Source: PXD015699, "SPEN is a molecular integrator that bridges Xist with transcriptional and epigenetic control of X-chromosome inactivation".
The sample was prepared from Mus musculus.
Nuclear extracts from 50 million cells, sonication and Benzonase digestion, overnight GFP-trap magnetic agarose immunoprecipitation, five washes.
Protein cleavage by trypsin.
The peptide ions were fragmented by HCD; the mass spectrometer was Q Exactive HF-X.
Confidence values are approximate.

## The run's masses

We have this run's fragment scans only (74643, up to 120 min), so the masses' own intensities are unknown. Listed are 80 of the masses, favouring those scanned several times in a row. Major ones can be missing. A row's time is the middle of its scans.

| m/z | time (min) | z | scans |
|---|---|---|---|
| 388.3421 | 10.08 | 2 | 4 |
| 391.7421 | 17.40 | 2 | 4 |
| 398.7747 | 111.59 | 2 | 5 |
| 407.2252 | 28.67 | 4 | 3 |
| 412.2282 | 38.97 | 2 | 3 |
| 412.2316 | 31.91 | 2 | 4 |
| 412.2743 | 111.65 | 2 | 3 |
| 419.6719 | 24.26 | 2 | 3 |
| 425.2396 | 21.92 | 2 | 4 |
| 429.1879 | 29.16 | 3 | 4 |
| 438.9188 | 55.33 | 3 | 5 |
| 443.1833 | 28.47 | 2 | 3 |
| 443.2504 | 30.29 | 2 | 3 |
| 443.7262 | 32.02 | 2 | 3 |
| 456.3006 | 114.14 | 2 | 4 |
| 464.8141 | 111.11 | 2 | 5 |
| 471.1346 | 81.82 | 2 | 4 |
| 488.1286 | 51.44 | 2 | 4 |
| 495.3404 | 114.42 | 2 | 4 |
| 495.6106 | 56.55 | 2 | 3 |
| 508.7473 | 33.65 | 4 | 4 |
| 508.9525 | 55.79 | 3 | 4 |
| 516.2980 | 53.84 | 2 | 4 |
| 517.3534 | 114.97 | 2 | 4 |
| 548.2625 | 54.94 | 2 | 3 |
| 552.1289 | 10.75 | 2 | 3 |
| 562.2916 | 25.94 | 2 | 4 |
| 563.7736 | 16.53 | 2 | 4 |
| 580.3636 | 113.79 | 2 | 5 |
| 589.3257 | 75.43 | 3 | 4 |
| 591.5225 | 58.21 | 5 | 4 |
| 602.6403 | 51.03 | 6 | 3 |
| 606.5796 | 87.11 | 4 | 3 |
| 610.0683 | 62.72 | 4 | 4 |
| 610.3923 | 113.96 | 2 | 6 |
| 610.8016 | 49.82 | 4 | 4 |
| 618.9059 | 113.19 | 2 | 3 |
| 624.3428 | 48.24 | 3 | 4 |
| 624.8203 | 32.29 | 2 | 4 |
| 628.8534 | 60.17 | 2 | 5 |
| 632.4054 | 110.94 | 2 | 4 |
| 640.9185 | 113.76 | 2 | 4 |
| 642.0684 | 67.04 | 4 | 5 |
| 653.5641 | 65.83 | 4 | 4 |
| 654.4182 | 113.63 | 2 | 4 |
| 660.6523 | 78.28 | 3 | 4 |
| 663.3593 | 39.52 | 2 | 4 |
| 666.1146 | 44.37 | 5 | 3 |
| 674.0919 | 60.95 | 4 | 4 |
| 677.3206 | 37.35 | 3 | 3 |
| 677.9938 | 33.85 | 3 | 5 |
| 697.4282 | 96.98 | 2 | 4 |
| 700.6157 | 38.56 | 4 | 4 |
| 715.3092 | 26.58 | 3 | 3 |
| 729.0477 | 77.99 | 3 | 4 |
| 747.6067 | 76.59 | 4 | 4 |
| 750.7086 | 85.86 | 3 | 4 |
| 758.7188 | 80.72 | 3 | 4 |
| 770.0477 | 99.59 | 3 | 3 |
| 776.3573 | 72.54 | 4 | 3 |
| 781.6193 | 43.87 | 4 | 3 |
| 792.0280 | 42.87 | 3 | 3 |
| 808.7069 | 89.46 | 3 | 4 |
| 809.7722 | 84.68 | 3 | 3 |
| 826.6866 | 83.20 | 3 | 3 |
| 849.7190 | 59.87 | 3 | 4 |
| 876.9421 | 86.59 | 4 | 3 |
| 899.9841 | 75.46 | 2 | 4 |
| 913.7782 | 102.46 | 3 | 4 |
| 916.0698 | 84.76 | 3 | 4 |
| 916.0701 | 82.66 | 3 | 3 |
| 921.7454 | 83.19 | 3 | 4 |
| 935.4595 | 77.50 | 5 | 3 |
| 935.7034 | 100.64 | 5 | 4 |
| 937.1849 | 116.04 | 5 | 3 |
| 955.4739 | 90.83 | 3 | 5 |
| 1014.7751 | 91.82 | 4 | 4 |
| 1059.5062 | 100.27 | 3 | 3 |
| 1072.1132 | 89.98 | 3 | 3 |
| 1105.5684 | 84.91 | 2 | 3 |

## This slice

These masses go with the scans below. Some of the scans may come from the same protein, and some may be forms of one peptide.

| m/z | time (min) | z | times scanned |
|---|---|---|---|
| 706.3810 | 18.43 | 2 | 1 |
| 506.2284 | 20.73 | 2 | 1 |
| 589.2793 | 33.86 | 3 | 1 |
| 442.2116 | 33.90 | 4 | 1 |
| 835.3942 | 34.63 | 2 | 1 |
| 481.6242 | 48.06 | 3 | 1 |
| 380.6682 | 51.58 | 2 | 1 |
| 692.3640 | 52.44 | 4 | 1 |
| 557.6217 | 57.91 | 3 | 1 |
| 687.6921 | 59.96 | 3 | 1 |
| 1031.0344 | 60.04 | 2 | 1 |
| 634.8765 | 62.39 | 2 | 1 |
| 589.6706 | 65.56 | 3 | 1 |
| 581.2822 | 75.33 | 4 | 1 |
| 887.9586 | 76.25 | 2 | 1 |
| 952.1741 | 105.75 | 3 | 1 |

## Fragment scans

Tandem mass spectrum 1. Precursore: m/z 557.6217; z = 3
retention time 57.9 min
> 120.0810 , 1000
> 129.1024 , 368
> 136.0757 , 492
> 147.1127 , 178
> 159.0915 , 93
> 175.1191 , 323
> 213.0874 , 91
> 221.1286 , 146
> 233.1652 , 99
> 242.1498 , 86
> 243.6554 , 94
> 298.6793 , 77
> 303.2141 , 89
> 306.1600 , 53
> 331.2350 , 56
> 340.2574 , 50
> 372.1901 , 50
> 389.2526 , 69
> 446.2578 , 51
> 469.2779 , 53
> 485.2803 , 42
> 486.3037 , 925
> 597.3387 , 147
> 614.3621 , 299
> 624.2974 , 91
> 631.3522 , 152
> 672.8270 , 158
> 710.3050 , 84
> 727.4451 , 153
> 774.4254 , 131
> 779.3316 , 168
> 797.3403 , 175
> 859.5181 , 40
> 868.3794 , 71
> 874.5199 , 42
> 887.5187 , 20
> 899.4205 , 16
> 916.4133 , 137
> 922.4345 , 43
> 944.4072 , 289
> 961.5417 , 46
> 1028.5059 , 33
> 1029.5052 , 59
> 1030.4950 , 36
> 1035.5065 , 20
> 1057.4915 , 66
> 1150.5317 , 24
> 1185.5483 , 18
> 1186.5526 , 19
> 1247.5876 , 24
Annotated peaks: 120.0810 imm(F), 486.3037 y4, 136.0757 imm(Y), 175.1191 y1, 614.3621 y5, 944.4072 b8, 797.3403 b7, 779.3316 b7-H2O, 727.4451 y6, 597.3387 y5-NH3, 916.4133 a8, 243.6554 y4++, 242.1498 internal LQ, 710.3050 b6, 298.6793 y5-H2O++, 389.2526 y3, 1057.4915 b9, 1029.5052 a9, 469.2779 y4-NH3, 961.5417 y8, 874.5199 y7, 1186.5526 b10 isotope, 1185.5483 b10
First choice: SRDSTYSFLQPLTR [0.99]
From: Zinc finger protein 318 (Znf318, Q99PP2)
Probably co-isolated: SRLFVGNLPPDITEEEMRK (4+), giving 147.1127 y1, 303.2141 y2, 774.4254 b7, 922.4345 y7, 1035.5065 y8, 1150.5317 y9, 1247.5876 y10

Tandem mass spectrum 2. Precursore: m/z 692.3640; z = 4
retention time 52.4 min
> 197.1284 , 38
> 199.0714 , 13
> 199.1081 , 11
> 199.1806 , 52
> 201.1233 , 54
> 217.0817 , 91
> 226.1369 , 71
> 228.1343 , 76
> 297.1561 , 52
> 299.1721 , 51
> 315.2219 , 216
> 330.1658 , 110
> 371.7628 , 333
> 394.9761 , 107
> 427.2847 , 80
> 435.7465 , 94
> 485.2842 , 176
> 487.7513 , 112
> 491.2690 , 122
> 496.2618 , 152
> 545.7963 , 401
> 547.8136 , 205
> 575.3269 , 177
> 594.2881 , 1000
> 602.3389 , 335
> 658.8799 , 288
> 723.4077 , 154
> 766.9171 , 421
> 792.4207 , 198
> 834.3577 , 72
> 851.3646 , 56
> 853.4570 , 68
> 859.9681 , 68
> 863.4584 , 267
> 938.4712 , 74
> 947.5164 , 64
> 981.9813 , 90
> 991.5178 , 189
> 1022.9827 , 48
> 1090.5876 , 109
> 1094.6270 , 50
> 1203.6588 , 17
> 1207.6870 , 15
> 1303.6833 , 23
Annotated peaks: no assignments
First choice: unassigned

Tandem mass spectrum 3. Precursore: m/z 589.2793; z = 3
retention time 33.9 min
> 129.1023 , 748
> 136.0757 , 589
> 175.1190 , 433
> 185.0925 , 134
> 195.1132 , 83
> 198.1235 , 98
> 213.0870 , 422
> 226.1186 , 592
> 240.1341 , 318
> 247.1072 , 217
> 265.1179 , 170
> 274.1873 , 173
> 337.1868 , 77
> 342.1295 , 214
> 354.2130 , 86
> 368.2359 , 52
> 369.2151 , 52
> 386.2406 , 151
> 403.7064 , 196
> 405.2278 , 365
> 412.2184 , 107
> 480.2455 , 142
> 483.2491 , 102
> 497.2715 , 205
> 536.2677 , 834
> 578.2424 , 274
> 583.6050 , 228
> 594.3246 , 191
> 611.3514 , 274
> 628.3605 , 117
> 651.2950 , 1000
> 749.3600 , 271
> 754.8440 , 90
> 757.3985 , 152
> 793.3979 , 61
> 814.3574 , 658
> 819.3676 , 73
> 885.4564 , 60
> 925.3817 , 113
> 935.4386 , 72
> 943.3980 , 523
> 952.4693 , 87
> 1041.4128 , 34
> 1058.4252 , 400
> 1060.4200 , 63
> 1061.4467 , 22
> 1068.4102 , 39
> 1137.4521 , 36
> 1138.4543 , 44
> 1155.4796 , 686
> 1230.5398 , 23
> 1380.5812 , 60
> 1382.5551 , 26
Annotated peaks: 651.2950 y5, 536.2677 y4, 1155.4796 y9, 814.3574 y6, 226.1186 internal PQ, 136.0757 imm(Y), 943.3980 y7, 175.1190 y1, 213.0870 internal PD, 1058.4252 y8, 405.2278 y3, 240.1341 b2-H2O, 578.2424 y9++, 611.3514 b5, 583.6050 precursor-NH3+++, 342.1295 internal PDE, 403.7064 b7-NH3++, 594.3246 b5-NH3, 274.1873 y2, 386.2406 b3, 185.0925 internal PD-CO, 925.3817 y7-H2O, 412.2184 b7++, 198.1235 internal PQ-CO, 754.8440 y12++, 952.4693 b8, 354.2130 internal KPQ, 819.3676 y13++, 935.4386 b8-NH3, 1380.5812 y11, 369.2151 b3-NH3, 1138.4543 y9-NH3
First choice: KEKPQPDEYDMMVR [0.99]
From: Nucleolar protein 14 (Nop14, Q8R3N1)

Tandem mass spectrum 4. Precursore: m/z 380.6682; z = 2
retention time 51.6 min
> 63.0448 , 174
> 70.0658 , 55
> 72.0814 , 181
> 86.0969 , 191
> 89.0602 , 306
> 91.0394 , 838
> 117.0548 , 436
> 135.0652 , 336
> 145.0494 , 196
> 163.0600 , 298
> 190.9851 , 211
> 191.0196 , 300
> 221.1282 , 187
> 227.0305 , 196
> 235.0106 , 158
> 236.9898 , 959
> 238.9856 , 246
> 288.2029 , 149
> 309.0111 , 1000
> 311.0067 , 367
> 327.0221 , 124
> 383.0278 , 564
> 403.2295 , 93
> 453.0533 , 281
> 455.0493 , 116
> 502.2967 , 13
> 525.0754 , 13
Annotated peaks: no assignments
First choice: unknown

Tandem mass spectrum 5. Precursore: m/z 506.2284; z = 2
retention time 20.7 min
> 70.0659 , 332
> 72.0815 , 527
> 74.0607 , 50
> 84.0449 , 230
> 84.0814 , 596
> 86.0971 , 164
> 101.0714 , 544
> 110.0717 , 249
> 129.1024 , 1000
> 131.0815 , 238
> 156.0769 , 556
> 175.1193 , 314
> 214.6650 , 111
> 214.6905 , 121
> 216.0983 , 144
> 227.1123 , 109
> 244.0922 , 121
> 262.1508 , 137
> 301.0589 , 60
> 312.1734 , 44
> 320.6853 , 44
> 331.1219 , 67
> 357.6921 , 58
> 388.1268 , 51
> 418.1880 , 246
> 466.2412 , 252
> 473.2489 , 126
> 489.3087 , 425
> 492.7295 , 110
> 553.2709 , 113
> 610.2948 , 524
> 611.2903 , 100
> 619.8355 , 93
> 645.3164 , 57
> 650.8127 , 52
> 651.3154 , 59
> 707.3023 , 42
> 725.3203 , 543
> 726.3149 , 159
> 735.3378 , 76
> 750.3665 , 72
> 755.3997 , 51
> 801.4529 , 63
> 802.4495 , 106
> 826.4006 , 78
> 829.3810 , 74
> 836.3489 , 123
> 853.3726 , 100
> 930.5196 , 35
Annotated peaks: 101.0714 imm(Q), 725.3203 y7, 610.2948 y6, 175.1193 y1, 466.2412 y4, 418.1880 y8-H2O++, 131.0815 a2, 84.0449 imm(Q-NH3), 262.1508 y2, 836.3489 y8-NH3, 553.2709 y5, 853.3726 y8, 331.1219 internal SQD, 707.3023 y7-H2O
First choice: ASQDGSGFSR [0.99]
From: Zinc finger protein 318 (Znf318, Q99PP2)

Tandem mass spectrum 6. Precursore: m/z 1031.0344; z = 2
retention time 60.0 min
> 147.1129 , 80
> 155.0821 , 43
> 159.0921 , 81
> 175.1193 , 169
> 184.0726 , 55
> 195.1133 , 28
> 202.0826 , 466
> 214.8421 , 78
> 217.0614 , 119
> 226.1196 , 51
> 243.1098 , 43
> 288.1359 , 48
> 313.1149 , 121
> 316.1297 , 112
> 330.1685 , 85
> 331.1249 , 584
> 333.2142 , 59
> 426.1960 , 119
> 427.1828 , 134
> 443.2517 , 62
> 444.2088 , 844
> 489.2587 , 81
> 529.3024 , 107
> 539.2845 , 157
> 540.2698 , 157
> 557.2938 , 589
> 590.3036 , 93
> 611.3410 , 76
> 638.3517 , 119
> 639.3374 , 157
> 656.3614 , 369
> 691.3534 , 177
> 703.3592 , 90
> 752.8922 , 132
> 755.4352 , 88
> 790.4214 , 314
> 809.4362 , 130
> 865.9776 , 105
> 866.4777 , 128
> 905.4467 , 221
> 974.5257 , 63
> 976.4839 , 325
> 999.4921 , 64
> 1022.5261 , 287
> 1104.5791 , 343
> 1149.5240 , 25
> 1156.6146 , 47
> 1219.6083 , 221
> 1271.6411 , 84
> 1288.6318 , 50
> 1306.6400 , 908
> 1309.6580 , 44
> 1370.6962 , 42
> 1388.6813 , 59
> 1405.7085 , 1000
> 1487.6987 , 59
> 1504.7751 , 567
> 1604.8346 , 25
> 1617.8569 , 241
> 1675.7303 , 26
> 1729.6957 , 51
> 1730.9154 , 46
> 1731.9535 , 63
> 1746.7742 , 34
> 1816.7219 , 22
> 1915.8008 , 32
Annotated peaks: 1405.7085 y12, 1306.6400 y11, 444.2088 b4, 557.2938 b5, 331.1249 b3, 1504.7751 y13, 202.0826 b2, 656.3614 b6, 1104.5791 y9, 976.4839 y8, 790.4214 y6, 1022.5261 precursor-NH3++, 1617.8569 y14, 1219.6083 y10, 905.4467 y7, 691.3534 y5, 175.1193 y1, 540.2698 b5-NH3, 639.3374 b6-NH3, 539.2845 b5-H2O, 427.1828 b4-NH3, 752.8922 y13++, 809.4362 y14++, 866.4777 y15++ isotope, 313.1149 b3-H2O, 638.3517 b6-H2O, 426.1960 b4-H2O, 529.3024 a5, 865.9776 y15++, 590.3036 y4, 703.3592 y12++, 755.4352 b7, 330.1685 internal SEL, 1271.6411 b12, 489.2587 y3, 159.0921 imm(W), 443.2517 internal SELL, 1388.6813 y12-NH3, 184.0726 b2-H2O, 1288.6318 y11-H2O, 288.1359 internal TW, 1156.6146 b11
First choice: NSELLVVSDKADVTTWQR [0.99]
From: Nucleolar protein 14 (Nop14, Q8R3N1)

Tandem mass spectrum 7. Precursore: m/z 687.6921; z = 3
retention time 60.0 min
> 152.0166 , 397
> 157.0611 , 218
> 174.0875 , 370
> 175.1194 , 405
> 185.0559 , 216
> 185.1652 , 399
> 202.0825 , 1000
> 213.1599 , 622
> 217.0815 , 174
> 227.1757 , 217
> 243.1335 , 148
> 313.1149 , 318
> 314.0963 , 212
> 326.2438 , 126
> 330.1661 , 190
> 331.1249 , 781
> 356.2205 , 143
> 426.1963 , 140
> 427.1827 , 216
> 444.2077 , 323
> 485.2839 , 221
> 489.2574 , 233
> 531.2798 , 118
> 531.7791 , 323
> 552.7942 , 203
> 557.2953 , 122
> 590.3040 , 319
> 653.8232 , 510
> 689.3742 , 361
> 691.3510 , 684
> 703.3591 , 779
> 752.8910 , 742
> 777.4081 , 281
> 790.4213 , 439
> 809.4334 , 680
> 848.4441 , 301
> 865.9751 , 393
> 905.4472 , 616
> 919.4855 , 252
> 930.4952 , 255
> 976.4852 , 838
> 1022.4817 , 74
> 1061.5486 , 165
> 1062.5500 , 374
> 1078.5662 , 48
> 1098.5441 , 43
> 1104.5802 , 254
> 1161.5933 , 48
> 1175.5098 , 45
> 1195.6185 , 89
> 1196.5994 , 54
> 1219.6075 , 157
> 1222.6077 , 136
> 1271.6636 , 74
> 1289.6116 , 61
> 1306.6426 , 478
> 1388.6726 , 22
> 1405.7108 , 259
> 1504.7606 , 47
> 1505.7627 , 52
Same neutral mass as scan 6, in a different charge state and at about the same time. Shared peaks include scan 6's y9, y10, y11, y12, y12++, y13++, y14++ and y15++.
Annotated peaks: 202.0825 b2, 976.4852 y8, 331.1249 b3, 703.3591 y12++, 752.8910 y13++, 691.3510 y5, 809.4334 y14++, 213.1599 internal LV, 905.4472 y7, 653.8232 y11++, 1306.6426 y11, 790.4213 y6, 175.1194 y1, 185.1652 internal LV-CO, 865.9751 y15++, 174.0875 a2, 444.2077 b4, 590.3040 y4, 313.1149 b3-H2O, 1405.7108 y12, 930.4952 y16++, 1104.5802 y9, 489.2574 y3, 227.1757 internal LL, 427.1827 b4-NH3, 185.0559 b2-NH3, 314.0963 b3-NH3, 552.7942 y9++, 330.1661 internal SEL, 217.0815 internal SE, 1219.6075 y10, 243.1335 internal EL, 356.2205 internal ELL, 426.1963 b4-H2O, 326.2438 internal LLV, 557.2953 b5, 1289.6116 y11-NH3, 1388.6726 y12-NH3
First choice: NSELLVVSDKADVTTWQR [0.99]
From: Nucleolar protein 14 (Nop14, Q8R3N1)

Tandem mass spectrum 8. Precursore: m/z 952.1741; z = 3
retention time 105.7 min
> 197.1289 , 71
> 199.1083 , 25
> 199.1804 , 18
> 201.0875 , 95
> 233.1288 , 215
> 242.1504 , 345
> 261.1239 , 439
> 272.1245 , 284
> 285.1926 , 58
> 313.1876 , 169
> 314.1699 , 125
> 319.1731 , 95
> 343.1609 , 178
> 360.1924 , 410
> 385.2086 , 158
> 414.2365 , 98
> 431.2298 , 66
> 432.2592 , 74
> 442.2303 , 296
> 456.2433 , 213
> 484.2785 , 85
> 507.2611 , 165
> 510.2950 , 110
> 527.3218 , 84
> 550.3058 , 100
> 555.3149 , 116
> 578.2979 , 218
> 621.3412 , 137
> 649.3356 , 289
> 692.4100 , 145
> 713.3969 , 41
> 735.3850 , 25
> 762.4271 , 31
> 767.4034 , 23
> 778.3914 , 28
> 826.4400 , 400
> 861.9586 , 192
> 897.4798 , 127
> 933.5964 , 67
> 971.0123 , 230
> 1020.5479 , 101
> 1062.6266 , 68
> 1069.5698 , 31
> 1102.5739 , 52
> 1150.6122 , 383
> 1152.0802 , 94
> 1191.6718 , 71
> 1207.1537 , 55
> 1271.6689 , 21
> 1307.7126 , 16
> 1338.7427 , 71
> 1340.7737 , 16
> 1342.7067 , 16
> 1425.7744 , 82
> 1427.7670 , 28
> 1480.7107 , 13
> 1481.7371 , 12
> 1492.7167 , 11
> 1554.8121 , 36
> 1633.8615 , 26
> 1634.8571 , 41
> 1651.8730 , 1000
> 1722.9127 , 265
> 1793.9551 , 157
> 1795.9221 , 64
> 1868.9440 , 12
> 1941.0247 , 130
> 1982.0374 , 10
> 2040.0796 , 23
Annotated peaks: 1651.8730 y14, 261.1239 internal PY, 360.1924 internal PYV, 826.4400 y14++, 1150.6122 y20++, 242.1504 b3, 442.2303 b5, 649.3356 internal PYVFAA, 272.1245 internal AAE, 1722.9127 y15, 971.0123 y17++, 578.2979 internal PYVFA, 233.1288 internal PY-CO, 861.9586 y15++, 313.1876 b4, 507.2611 internal PYVF, 385.2086 internal AAEL, 1793.9551 y16, 692.4100 y6, 1941.0247 y17, 897.4798 y16++, 314.1699 internal AEL, 555.3149 b6, 1020.5479 y18++, 414.2365 a5, 201.0875 internal AE, 319.1731 y3, 527.3218 a6, 1425.7744 y12, 432.2592 y4, 1191.6718 y10, 1338.7427 y11, 1062.6266 y9, 933.5964 y8, 285.1926 a4, 1207.1537 y21++, 713.3969 y12++, 1634.8571 y14-NH3, 1554.8121 y13, 1427.7670 precursor++, 1633.8615 y14-H2O, 2040.0796 y18, 1271.6689 y22++, 1342.7067 y24++
First choice: AVAAELPYVFAAPESFEELKFLLSGR [0.99]
From: Nucleolar protein 14 (Nop14, Q8R3N1)

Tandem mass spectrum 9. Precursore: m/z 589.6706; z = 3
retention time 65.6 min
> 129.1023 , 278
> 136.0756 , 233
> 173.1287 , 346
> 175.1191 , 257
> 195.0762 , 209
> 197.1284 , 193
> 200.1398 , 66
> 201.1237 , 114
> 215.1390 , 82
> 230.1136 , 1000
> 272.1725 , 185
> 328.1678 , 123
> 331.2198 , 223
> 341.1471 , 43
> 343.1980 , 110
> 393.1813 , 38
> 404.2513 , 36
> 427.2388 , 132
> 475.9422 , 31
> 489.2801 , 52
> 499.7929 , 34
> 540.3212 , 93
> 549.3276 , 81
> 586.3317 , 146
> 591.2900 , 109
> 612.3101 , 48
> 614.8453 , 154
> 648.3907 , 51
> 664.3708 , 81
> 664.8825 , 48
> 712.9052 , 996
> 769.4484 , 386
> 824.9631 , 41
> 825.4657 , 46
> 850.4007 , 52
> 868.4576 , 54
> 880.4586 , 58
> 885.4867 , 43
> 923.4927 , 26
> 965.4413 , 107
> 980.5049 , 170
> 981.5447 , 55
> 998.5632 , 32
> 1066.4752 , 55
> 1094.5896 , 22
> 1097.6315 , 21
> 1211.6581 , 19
Annotated peaks: 230.1136 b2, 712.9052 y12++, 769.4484 y13++, 175.1191 y1, 331.2198 y2, 197.1284 internal PV, 614.8453 y10++, 427.2388 internal PVMV, 328.1678 internal PVM, 343.1980 b3, 540.3212 y9-H2O++, 215.1390 internal IT, 549.3276 y9++, 981.5447 y8-NH3, 868.4576 y7-NH3, 825.4657 y14-NH3++ isotope, 341.1471 internal PQD, 885.4867 y7, 824.9631 y14-NH3++, 499.7929 y8++, 1211.6581 y10-NH3
First choice: TQLPVMVIITPQDRR [0.99]
From: Nucleolar protein 6 (Nol6, Q8R5K4)

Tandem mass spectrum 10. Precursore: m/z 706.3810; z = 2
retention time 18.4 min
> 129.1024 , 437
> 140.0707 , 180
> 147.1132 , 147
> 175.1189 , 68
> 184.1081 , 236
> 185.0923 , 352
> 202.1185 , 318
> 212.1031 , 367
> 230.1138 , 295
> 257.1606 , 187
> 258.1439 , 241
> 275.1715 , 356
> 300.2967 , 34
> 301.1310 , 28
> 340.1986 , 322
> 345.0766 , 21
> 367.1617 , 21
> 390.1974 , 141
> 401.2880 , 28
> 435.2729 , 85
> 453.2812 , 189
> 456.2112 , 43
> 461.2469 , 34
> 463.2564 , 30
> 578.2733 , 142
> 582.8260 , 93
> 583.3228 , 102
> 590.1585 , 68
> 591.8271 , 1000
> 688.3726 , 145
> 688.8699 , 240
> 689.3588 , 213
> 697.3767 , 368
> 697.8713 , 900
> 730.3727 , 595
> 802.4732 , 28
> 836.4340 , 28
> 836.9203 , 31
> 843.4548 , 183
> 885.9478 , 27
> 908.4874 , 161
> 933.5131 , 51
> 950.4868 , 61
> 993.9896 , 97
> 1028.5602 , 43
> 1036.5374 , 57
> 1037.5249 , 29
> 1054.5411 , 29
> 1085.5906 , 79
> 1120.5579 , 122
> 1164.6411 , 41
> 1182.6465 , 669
Annotated peaks: 591.8271 y11++, 697.8713 precursor-NH3++, 1182.6465 y11, 730.3727 y6, 129.1024 y1-H2O, 697.3767 precursor-H2O++, 212.1031 b2-H2O, 275.1715 y2, 340.1986 internal PGGK, 202.1185 a2, 230.1138 b2, 258.1439 y2-NH3, 453.2812 internal PGGKL, 257.1606 y2-H2O, 843.4548 y7, 147.1132 y1, 390.1974 y3, 1120.5579 b11-NH3, 583.3228 y11-H2O++ isotope, 582.8260 y11-H2O++, 1085.5906 y10, 456.2112 internal PKDD, 1164.6411 y11-H2O, 367.1617 b4-NH3
First choice: QTPGGKLPKDDQK [0.99]
From: Nucleolar protein 14 (Nop14, Q8R3N1)

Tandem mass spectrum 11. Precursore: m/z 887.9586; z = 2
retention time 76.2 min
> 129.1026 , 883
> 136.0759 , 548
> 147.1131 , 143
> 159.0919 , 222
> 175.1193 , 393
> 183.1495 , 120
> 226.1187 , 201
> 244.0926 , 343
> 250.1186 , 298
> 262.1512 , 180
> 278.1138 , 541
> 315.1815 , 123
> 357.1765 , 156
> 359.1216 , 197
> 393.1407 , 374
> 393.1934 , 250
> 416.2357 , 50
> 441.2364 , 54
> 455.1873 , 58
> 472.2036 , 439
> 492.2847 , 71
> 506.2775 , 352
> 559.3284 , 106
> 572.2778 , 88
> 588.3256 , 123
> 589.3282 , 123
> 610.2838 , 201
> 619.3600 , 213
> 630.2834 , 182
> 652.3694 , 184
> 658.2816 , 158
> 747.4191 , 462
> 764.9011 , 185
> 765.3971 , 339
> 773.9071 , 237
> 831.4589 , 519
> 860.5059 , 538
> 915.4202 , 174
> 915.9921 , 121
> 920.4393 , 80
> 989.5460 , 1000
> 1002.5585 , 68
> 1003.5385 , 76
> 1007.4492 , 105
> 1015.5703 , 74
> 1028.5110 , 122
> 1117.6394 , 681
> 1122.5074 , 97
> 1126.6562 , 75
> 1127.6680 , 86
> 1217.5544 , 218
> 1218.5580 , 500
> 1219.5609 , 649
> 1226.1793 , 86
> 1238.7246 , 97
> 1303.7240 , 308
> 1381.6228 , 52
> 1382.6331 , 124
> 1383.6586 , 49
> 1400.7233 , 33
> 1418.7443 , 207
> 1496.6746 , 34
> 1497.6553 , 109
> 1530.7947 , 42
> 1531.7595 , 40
Annotated peaks: 989.5460 y8, 1117.6394 y9, 860.5059 y7, 747.4191 y6, 472.2036 b4, 175.1193 y1, 506.2775 y4, 244.0926 internal DQ, 765.3971 y12-NH3++, 1303.7240 y10, 393.1934 y3, 773.9071 y12++, 159.0919 imm(W), 619.3600 y5, 1418.7443 y11, 359.1216 internal DQD, 764.9011 y12-H2O++, 652.3694 y10++, 262.1512 y2, 915.4202 b7, 658.2816 b5, 357.1765 b3, 315.1815 internal WK, 1028.5110 b8, 559.3284 y9++, 1400.7233 y11-H2O
First choice: LDQDWKEIQILMSR [0.99]
From: Nucleolar protein 14 (Nop14, Q8R3N1)

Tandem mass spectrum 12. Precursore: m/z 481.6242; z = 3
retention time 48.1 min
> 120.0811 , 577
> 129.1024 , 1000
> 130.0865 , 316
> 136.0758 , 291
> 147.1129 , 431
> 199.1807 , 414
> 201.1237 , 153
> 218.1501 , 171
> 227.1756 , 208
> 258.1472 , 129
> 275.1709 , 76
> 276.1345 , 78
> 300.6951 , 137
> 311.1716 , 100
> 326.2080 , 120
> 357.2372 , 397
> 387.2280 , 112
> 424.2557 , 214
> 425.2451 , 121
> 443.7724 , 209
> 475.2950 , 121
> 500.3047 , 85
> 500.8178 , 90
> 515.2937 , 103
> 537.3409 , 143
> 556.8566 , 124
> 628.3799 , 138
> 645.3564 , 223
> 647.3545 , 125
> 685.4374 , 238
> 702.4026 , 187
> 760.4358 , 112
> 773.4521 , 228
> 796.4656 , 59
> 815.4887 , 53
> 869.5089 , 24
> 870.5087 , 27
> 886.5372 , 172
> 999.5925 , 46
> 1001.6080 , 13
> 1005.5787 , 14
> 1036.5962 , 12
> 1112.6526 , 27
Annotated peaks: 129.1024 y1-H2O, 147.1129 y1, 130.0865 y1-NH3, 702.4026 y6, 218.1501 y2, 201.1237 y2-NH3, 628.3799 b5, 258.1472 b4++, 515.2937 b4, 815.4887 y7, 870.5087 b7
First choice: TRKELIEELIAK [0.99]
From: Nucleolar protein 14 (Nop14, Q8R3N1)

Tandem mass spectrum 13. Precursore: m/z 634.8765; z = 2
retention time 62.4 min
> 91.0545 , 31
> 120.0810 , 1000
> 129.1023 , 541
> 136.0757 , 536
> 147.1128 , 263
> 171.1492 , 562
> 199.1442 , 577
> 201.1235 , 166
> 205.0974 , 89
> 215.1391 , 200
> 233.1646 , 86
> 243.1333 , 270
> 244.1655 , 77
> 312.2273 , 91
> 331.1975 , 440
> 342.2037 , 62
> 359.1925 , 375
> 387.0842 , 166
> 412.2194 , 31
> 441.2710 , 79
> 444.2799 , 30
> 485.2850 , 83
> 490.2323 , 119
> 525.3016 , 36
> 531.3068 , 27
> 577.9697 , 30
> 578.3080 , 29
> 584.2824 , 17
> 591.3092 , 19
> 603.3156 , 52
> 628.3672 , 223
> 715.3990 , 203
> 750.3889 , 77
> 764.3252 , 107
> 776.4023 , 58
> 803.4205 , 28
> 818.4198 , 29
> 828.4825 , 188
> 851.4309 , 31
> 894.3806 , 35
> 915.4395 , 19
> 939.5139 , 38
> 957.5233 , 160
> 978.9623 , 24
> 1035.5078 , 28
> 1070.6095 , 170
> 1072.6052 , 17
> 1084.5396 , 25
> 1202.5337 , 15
Annotated peaks: 199.1442 b2, 171.1492 a2, 129.1023 y1-H2O, 331.1975 y3, 243.1333 internal IE, 147.1128 y1, 628.3672 y6, 715.3990 y7, 215.1391 internal IE-CO, 828.4825 y8, 1070.6095 y10, 201.1235 internal LS, 957.5233 y9, 312.2273 b3, 441.2710 b4, 342.2037 internal VIE, 939.5139 y9-H2O, 444.2799 y4
First choice: VVIELSPSLPSK [0.99]
From: Zinc finger protein 318 (Znf318, Q99PP2)

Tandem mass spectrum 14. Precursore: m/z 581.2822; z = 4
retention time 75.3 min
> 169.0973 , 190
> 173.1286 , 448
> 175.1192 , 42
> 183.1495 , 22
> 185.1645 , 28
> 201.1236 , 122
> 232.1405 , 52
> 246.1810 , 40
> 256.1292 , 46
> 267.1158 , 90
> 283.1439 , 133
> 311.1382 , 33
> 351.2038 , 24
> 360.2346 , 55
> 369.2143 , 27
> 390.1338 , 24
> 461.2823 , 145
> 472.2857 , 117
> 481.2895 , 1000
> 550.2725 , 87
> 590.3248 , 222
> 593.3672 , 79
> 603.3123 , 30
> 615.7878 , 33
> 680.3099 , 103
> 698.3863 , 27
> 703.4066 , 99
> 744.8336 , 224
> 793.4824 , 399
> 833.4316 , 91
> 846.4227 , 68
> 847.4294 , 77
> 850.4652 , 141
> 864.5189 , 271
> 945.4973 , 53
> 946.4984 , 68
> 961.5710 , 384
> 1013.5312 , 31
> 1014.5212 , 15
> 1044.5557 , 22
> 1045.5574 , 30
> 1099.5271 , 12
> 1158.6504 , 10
Annotated peaks: 744.8336 b12++, 590.3248 y5, 461.2823 y4, 680.3099 b11++, 703.4066 y6, 833.4316 b7, 550.2725 b9++, 360.2346 b3, 945.4973 y8-H2O, 232.1405 y2, 175.1192 y1, 615.7878 b10++, 390.1338 internal EME, 1099.5271 b9
First choice: FVLRDAMHEMEEMIETKGR [0.99]
From: Nucleolar protein 14 (Nop14, Q8R3N1)
Probably co-isolated: SLPASLSFLVK (2+), giving 201.1236 b2, 246.1810 y2, 369.2143 b4, 593.3672 y5, 793.4824 y7, 864.5189 y8, 961.5710 y9

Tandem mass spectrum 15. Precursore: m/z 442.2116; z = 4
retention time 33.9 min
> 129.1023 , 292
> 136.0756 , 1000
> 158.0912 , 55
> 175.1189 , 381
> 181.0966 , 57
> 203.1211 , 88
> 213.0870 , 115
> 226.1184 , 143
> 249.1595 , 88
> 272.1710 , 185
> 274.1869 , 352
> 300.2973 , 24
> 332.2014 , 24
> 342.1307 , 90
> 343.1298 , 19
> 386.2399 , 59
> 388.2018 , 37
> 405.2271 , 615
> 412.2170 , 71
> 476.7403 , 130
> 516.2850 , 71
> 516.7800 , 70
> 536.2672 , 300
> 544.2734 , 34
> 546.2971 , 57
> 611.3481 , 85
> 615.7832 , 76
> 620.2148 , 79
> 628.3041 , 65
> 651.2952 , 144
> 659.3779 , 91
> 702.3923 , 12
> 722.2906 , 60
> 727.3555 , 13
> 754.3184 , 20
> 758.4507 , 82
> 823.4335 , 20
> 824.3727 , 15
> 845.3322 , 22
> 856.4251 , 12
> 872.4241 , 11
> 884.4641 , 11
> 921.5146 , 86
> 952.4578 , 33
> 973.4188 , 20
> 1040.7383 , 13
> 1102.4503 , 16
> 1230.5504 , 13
The same neutral mass as scan 3, at another charge and at about the same time. Shared peaks include scan 3's b3, b5, b7++, y1, y2, y3, y4 and y5.
Annotated peaks: 136.0756 imm(Y), 405.2271 y3, 175.1189 y1, 274.1869 y2, 536.2672 y4, 651.2952 y5, 226.1184 internal PQ, 476.7403 b8++, 213.0870 internal PD, 342.1307 internal PDE, 203.1211 y3++, 611.3481 b5, 620.2148 internal PDEYD, 615.7832 b10++, 412.2170 b7++, 386.2399 b3, 158.0912 y1-NH3, 388.2018 y3-NH3, 823.4335 b7, 1230.5504 b10
First choice: KEKPQPDEYDMMVR [0.99]
From: Nucleolar protein 14 (Nop14, Q8R3N1)

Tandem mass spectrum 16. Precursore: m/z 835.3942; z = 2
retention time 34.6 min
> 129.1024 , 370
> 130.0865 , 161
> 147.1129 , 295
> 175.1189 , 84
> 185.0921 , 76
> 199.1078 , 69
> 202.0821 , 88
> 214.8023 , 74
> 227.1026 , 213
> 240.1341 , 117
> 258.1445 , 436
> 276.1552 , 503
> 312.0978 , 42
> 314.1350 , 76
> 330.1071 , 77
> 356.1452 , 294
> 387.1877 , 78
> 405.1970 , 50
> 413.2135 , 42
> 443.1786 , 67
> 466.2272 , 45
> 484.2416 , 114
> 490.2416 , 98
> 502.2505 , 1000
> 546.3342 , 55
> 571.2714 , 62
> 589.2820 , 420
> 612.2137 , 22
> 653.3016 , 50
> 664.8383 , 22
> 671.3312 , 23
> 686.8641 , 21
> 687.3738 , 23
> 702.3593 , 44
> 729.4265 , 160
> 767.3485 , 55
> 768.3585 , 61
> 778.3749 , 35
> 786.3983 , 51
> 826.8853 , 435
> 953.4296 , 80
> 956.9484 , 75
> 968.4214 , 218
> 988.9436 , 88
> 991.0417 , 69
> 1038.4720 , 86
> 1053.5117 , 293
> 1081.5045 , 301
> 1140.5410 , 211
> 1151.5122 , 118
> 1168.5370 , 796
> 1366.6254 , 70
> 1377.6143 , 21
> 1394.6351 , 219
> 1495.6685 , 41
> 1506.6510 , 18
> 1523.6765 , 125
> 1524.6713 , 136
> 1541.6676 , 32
Annotated peaks: 502.2505 y4, 1168.5370 b10, 276.1552 y2, 258.1445 y2-H2O, 826.8853 precursor-NH3++, 589.2820 y5, 129.1024 y1-H2O, 1081.5045 b9, 147.1129 y1, 356.1452 internal PEE, 1053.5117 a9, 1394.6351 b12, 968.4214 b8, 227.1026 internal PE, 1140.5410 a10, 130.0865 y1-NH3, 1524.6713 b13 isotope, 1523.6765 b13, 1151.5122 b10-NH3, 484.2416 y4-H2O, 490.2416 b4, 202.0821 internal NS, 387.1877 y3-H2O, 314.1350 internal SPE, 185.0921 internal SP, 199.1078 internal PE-CO, 443.1786 internal SPEE, 571.2714 y5-H2O, 767.3485 b6, 653.3016 b5, 405.1970 y3, 1495.6685 y13-H2O, 1377.6143 b12-NH3, 1506.6510 b13-NH3
First choice: RFGEYNSNISPEEK [0.99]
From: Nucleolar protein 14 (Nop14, Q8R3N1)

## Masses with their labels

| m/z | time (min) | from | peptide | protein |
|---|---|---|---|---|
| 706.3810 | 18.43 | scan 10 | QTPGGKLPKDDQK | Nop14 |
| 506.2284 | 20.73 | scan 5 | ASQDGSGFSR | Znf318 |
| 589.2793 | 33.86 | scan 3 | KEKPQPDEYDMMVR | Nop14 |
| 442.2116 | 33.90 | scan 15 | KEKPQPDEYDMMVR | Nop14 |
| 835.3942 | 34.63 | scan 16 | RFGEYNSNISPEEK | Nop14 |
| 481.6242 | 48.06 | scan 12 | TRKELIEELIAK | Nop14 |
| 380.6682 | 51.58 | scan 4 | unknown | - |
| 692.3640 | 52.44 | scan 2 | unknown | - |
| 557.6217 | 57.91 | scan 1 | SRDSTYSFLQPLTR | Znf318 |
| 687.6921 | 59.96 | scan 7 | NSELLVVSDKADVTTWQR | Nop14 |
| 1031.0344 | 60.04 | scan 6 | NSELLVVSDKADVTTWQR | Nop14 |
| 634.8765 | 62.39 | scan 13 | VVIELSPSLPSK | Znf318 |
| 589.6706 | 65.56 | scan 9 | TQLPVMVIITPQDRR | Nol6 |
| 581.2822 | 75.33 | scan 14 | FVLRDAMHEMEEMIETKGR | Nop14 |
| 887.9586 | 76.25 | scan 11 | LDQDWKEIQILMSR | Nop14 |
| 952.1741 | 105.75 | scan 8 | AVAAELPYVFAAPESFEELKFLLSGR | Nop14 |

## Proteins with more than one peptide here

- Scans 1, 5 and 13: 3 peptides of Zinc finger protein 318 (Znf318, Q99PP2). These scans cover residues 530-539, 1693-1706 and 1873-1884 of its 2237 residues.
- Scans 3, 6, 7, 8, 10, 11, 12, 14, 15 and 16: 8 peptides of Nucleolar protein 14 (Nop14, Q8R3N1). These scans cover residues 87-100, 186-197, 219-232, 243-256, 404-416, 420-445, 522-540 and 647-664 of its 860 residues.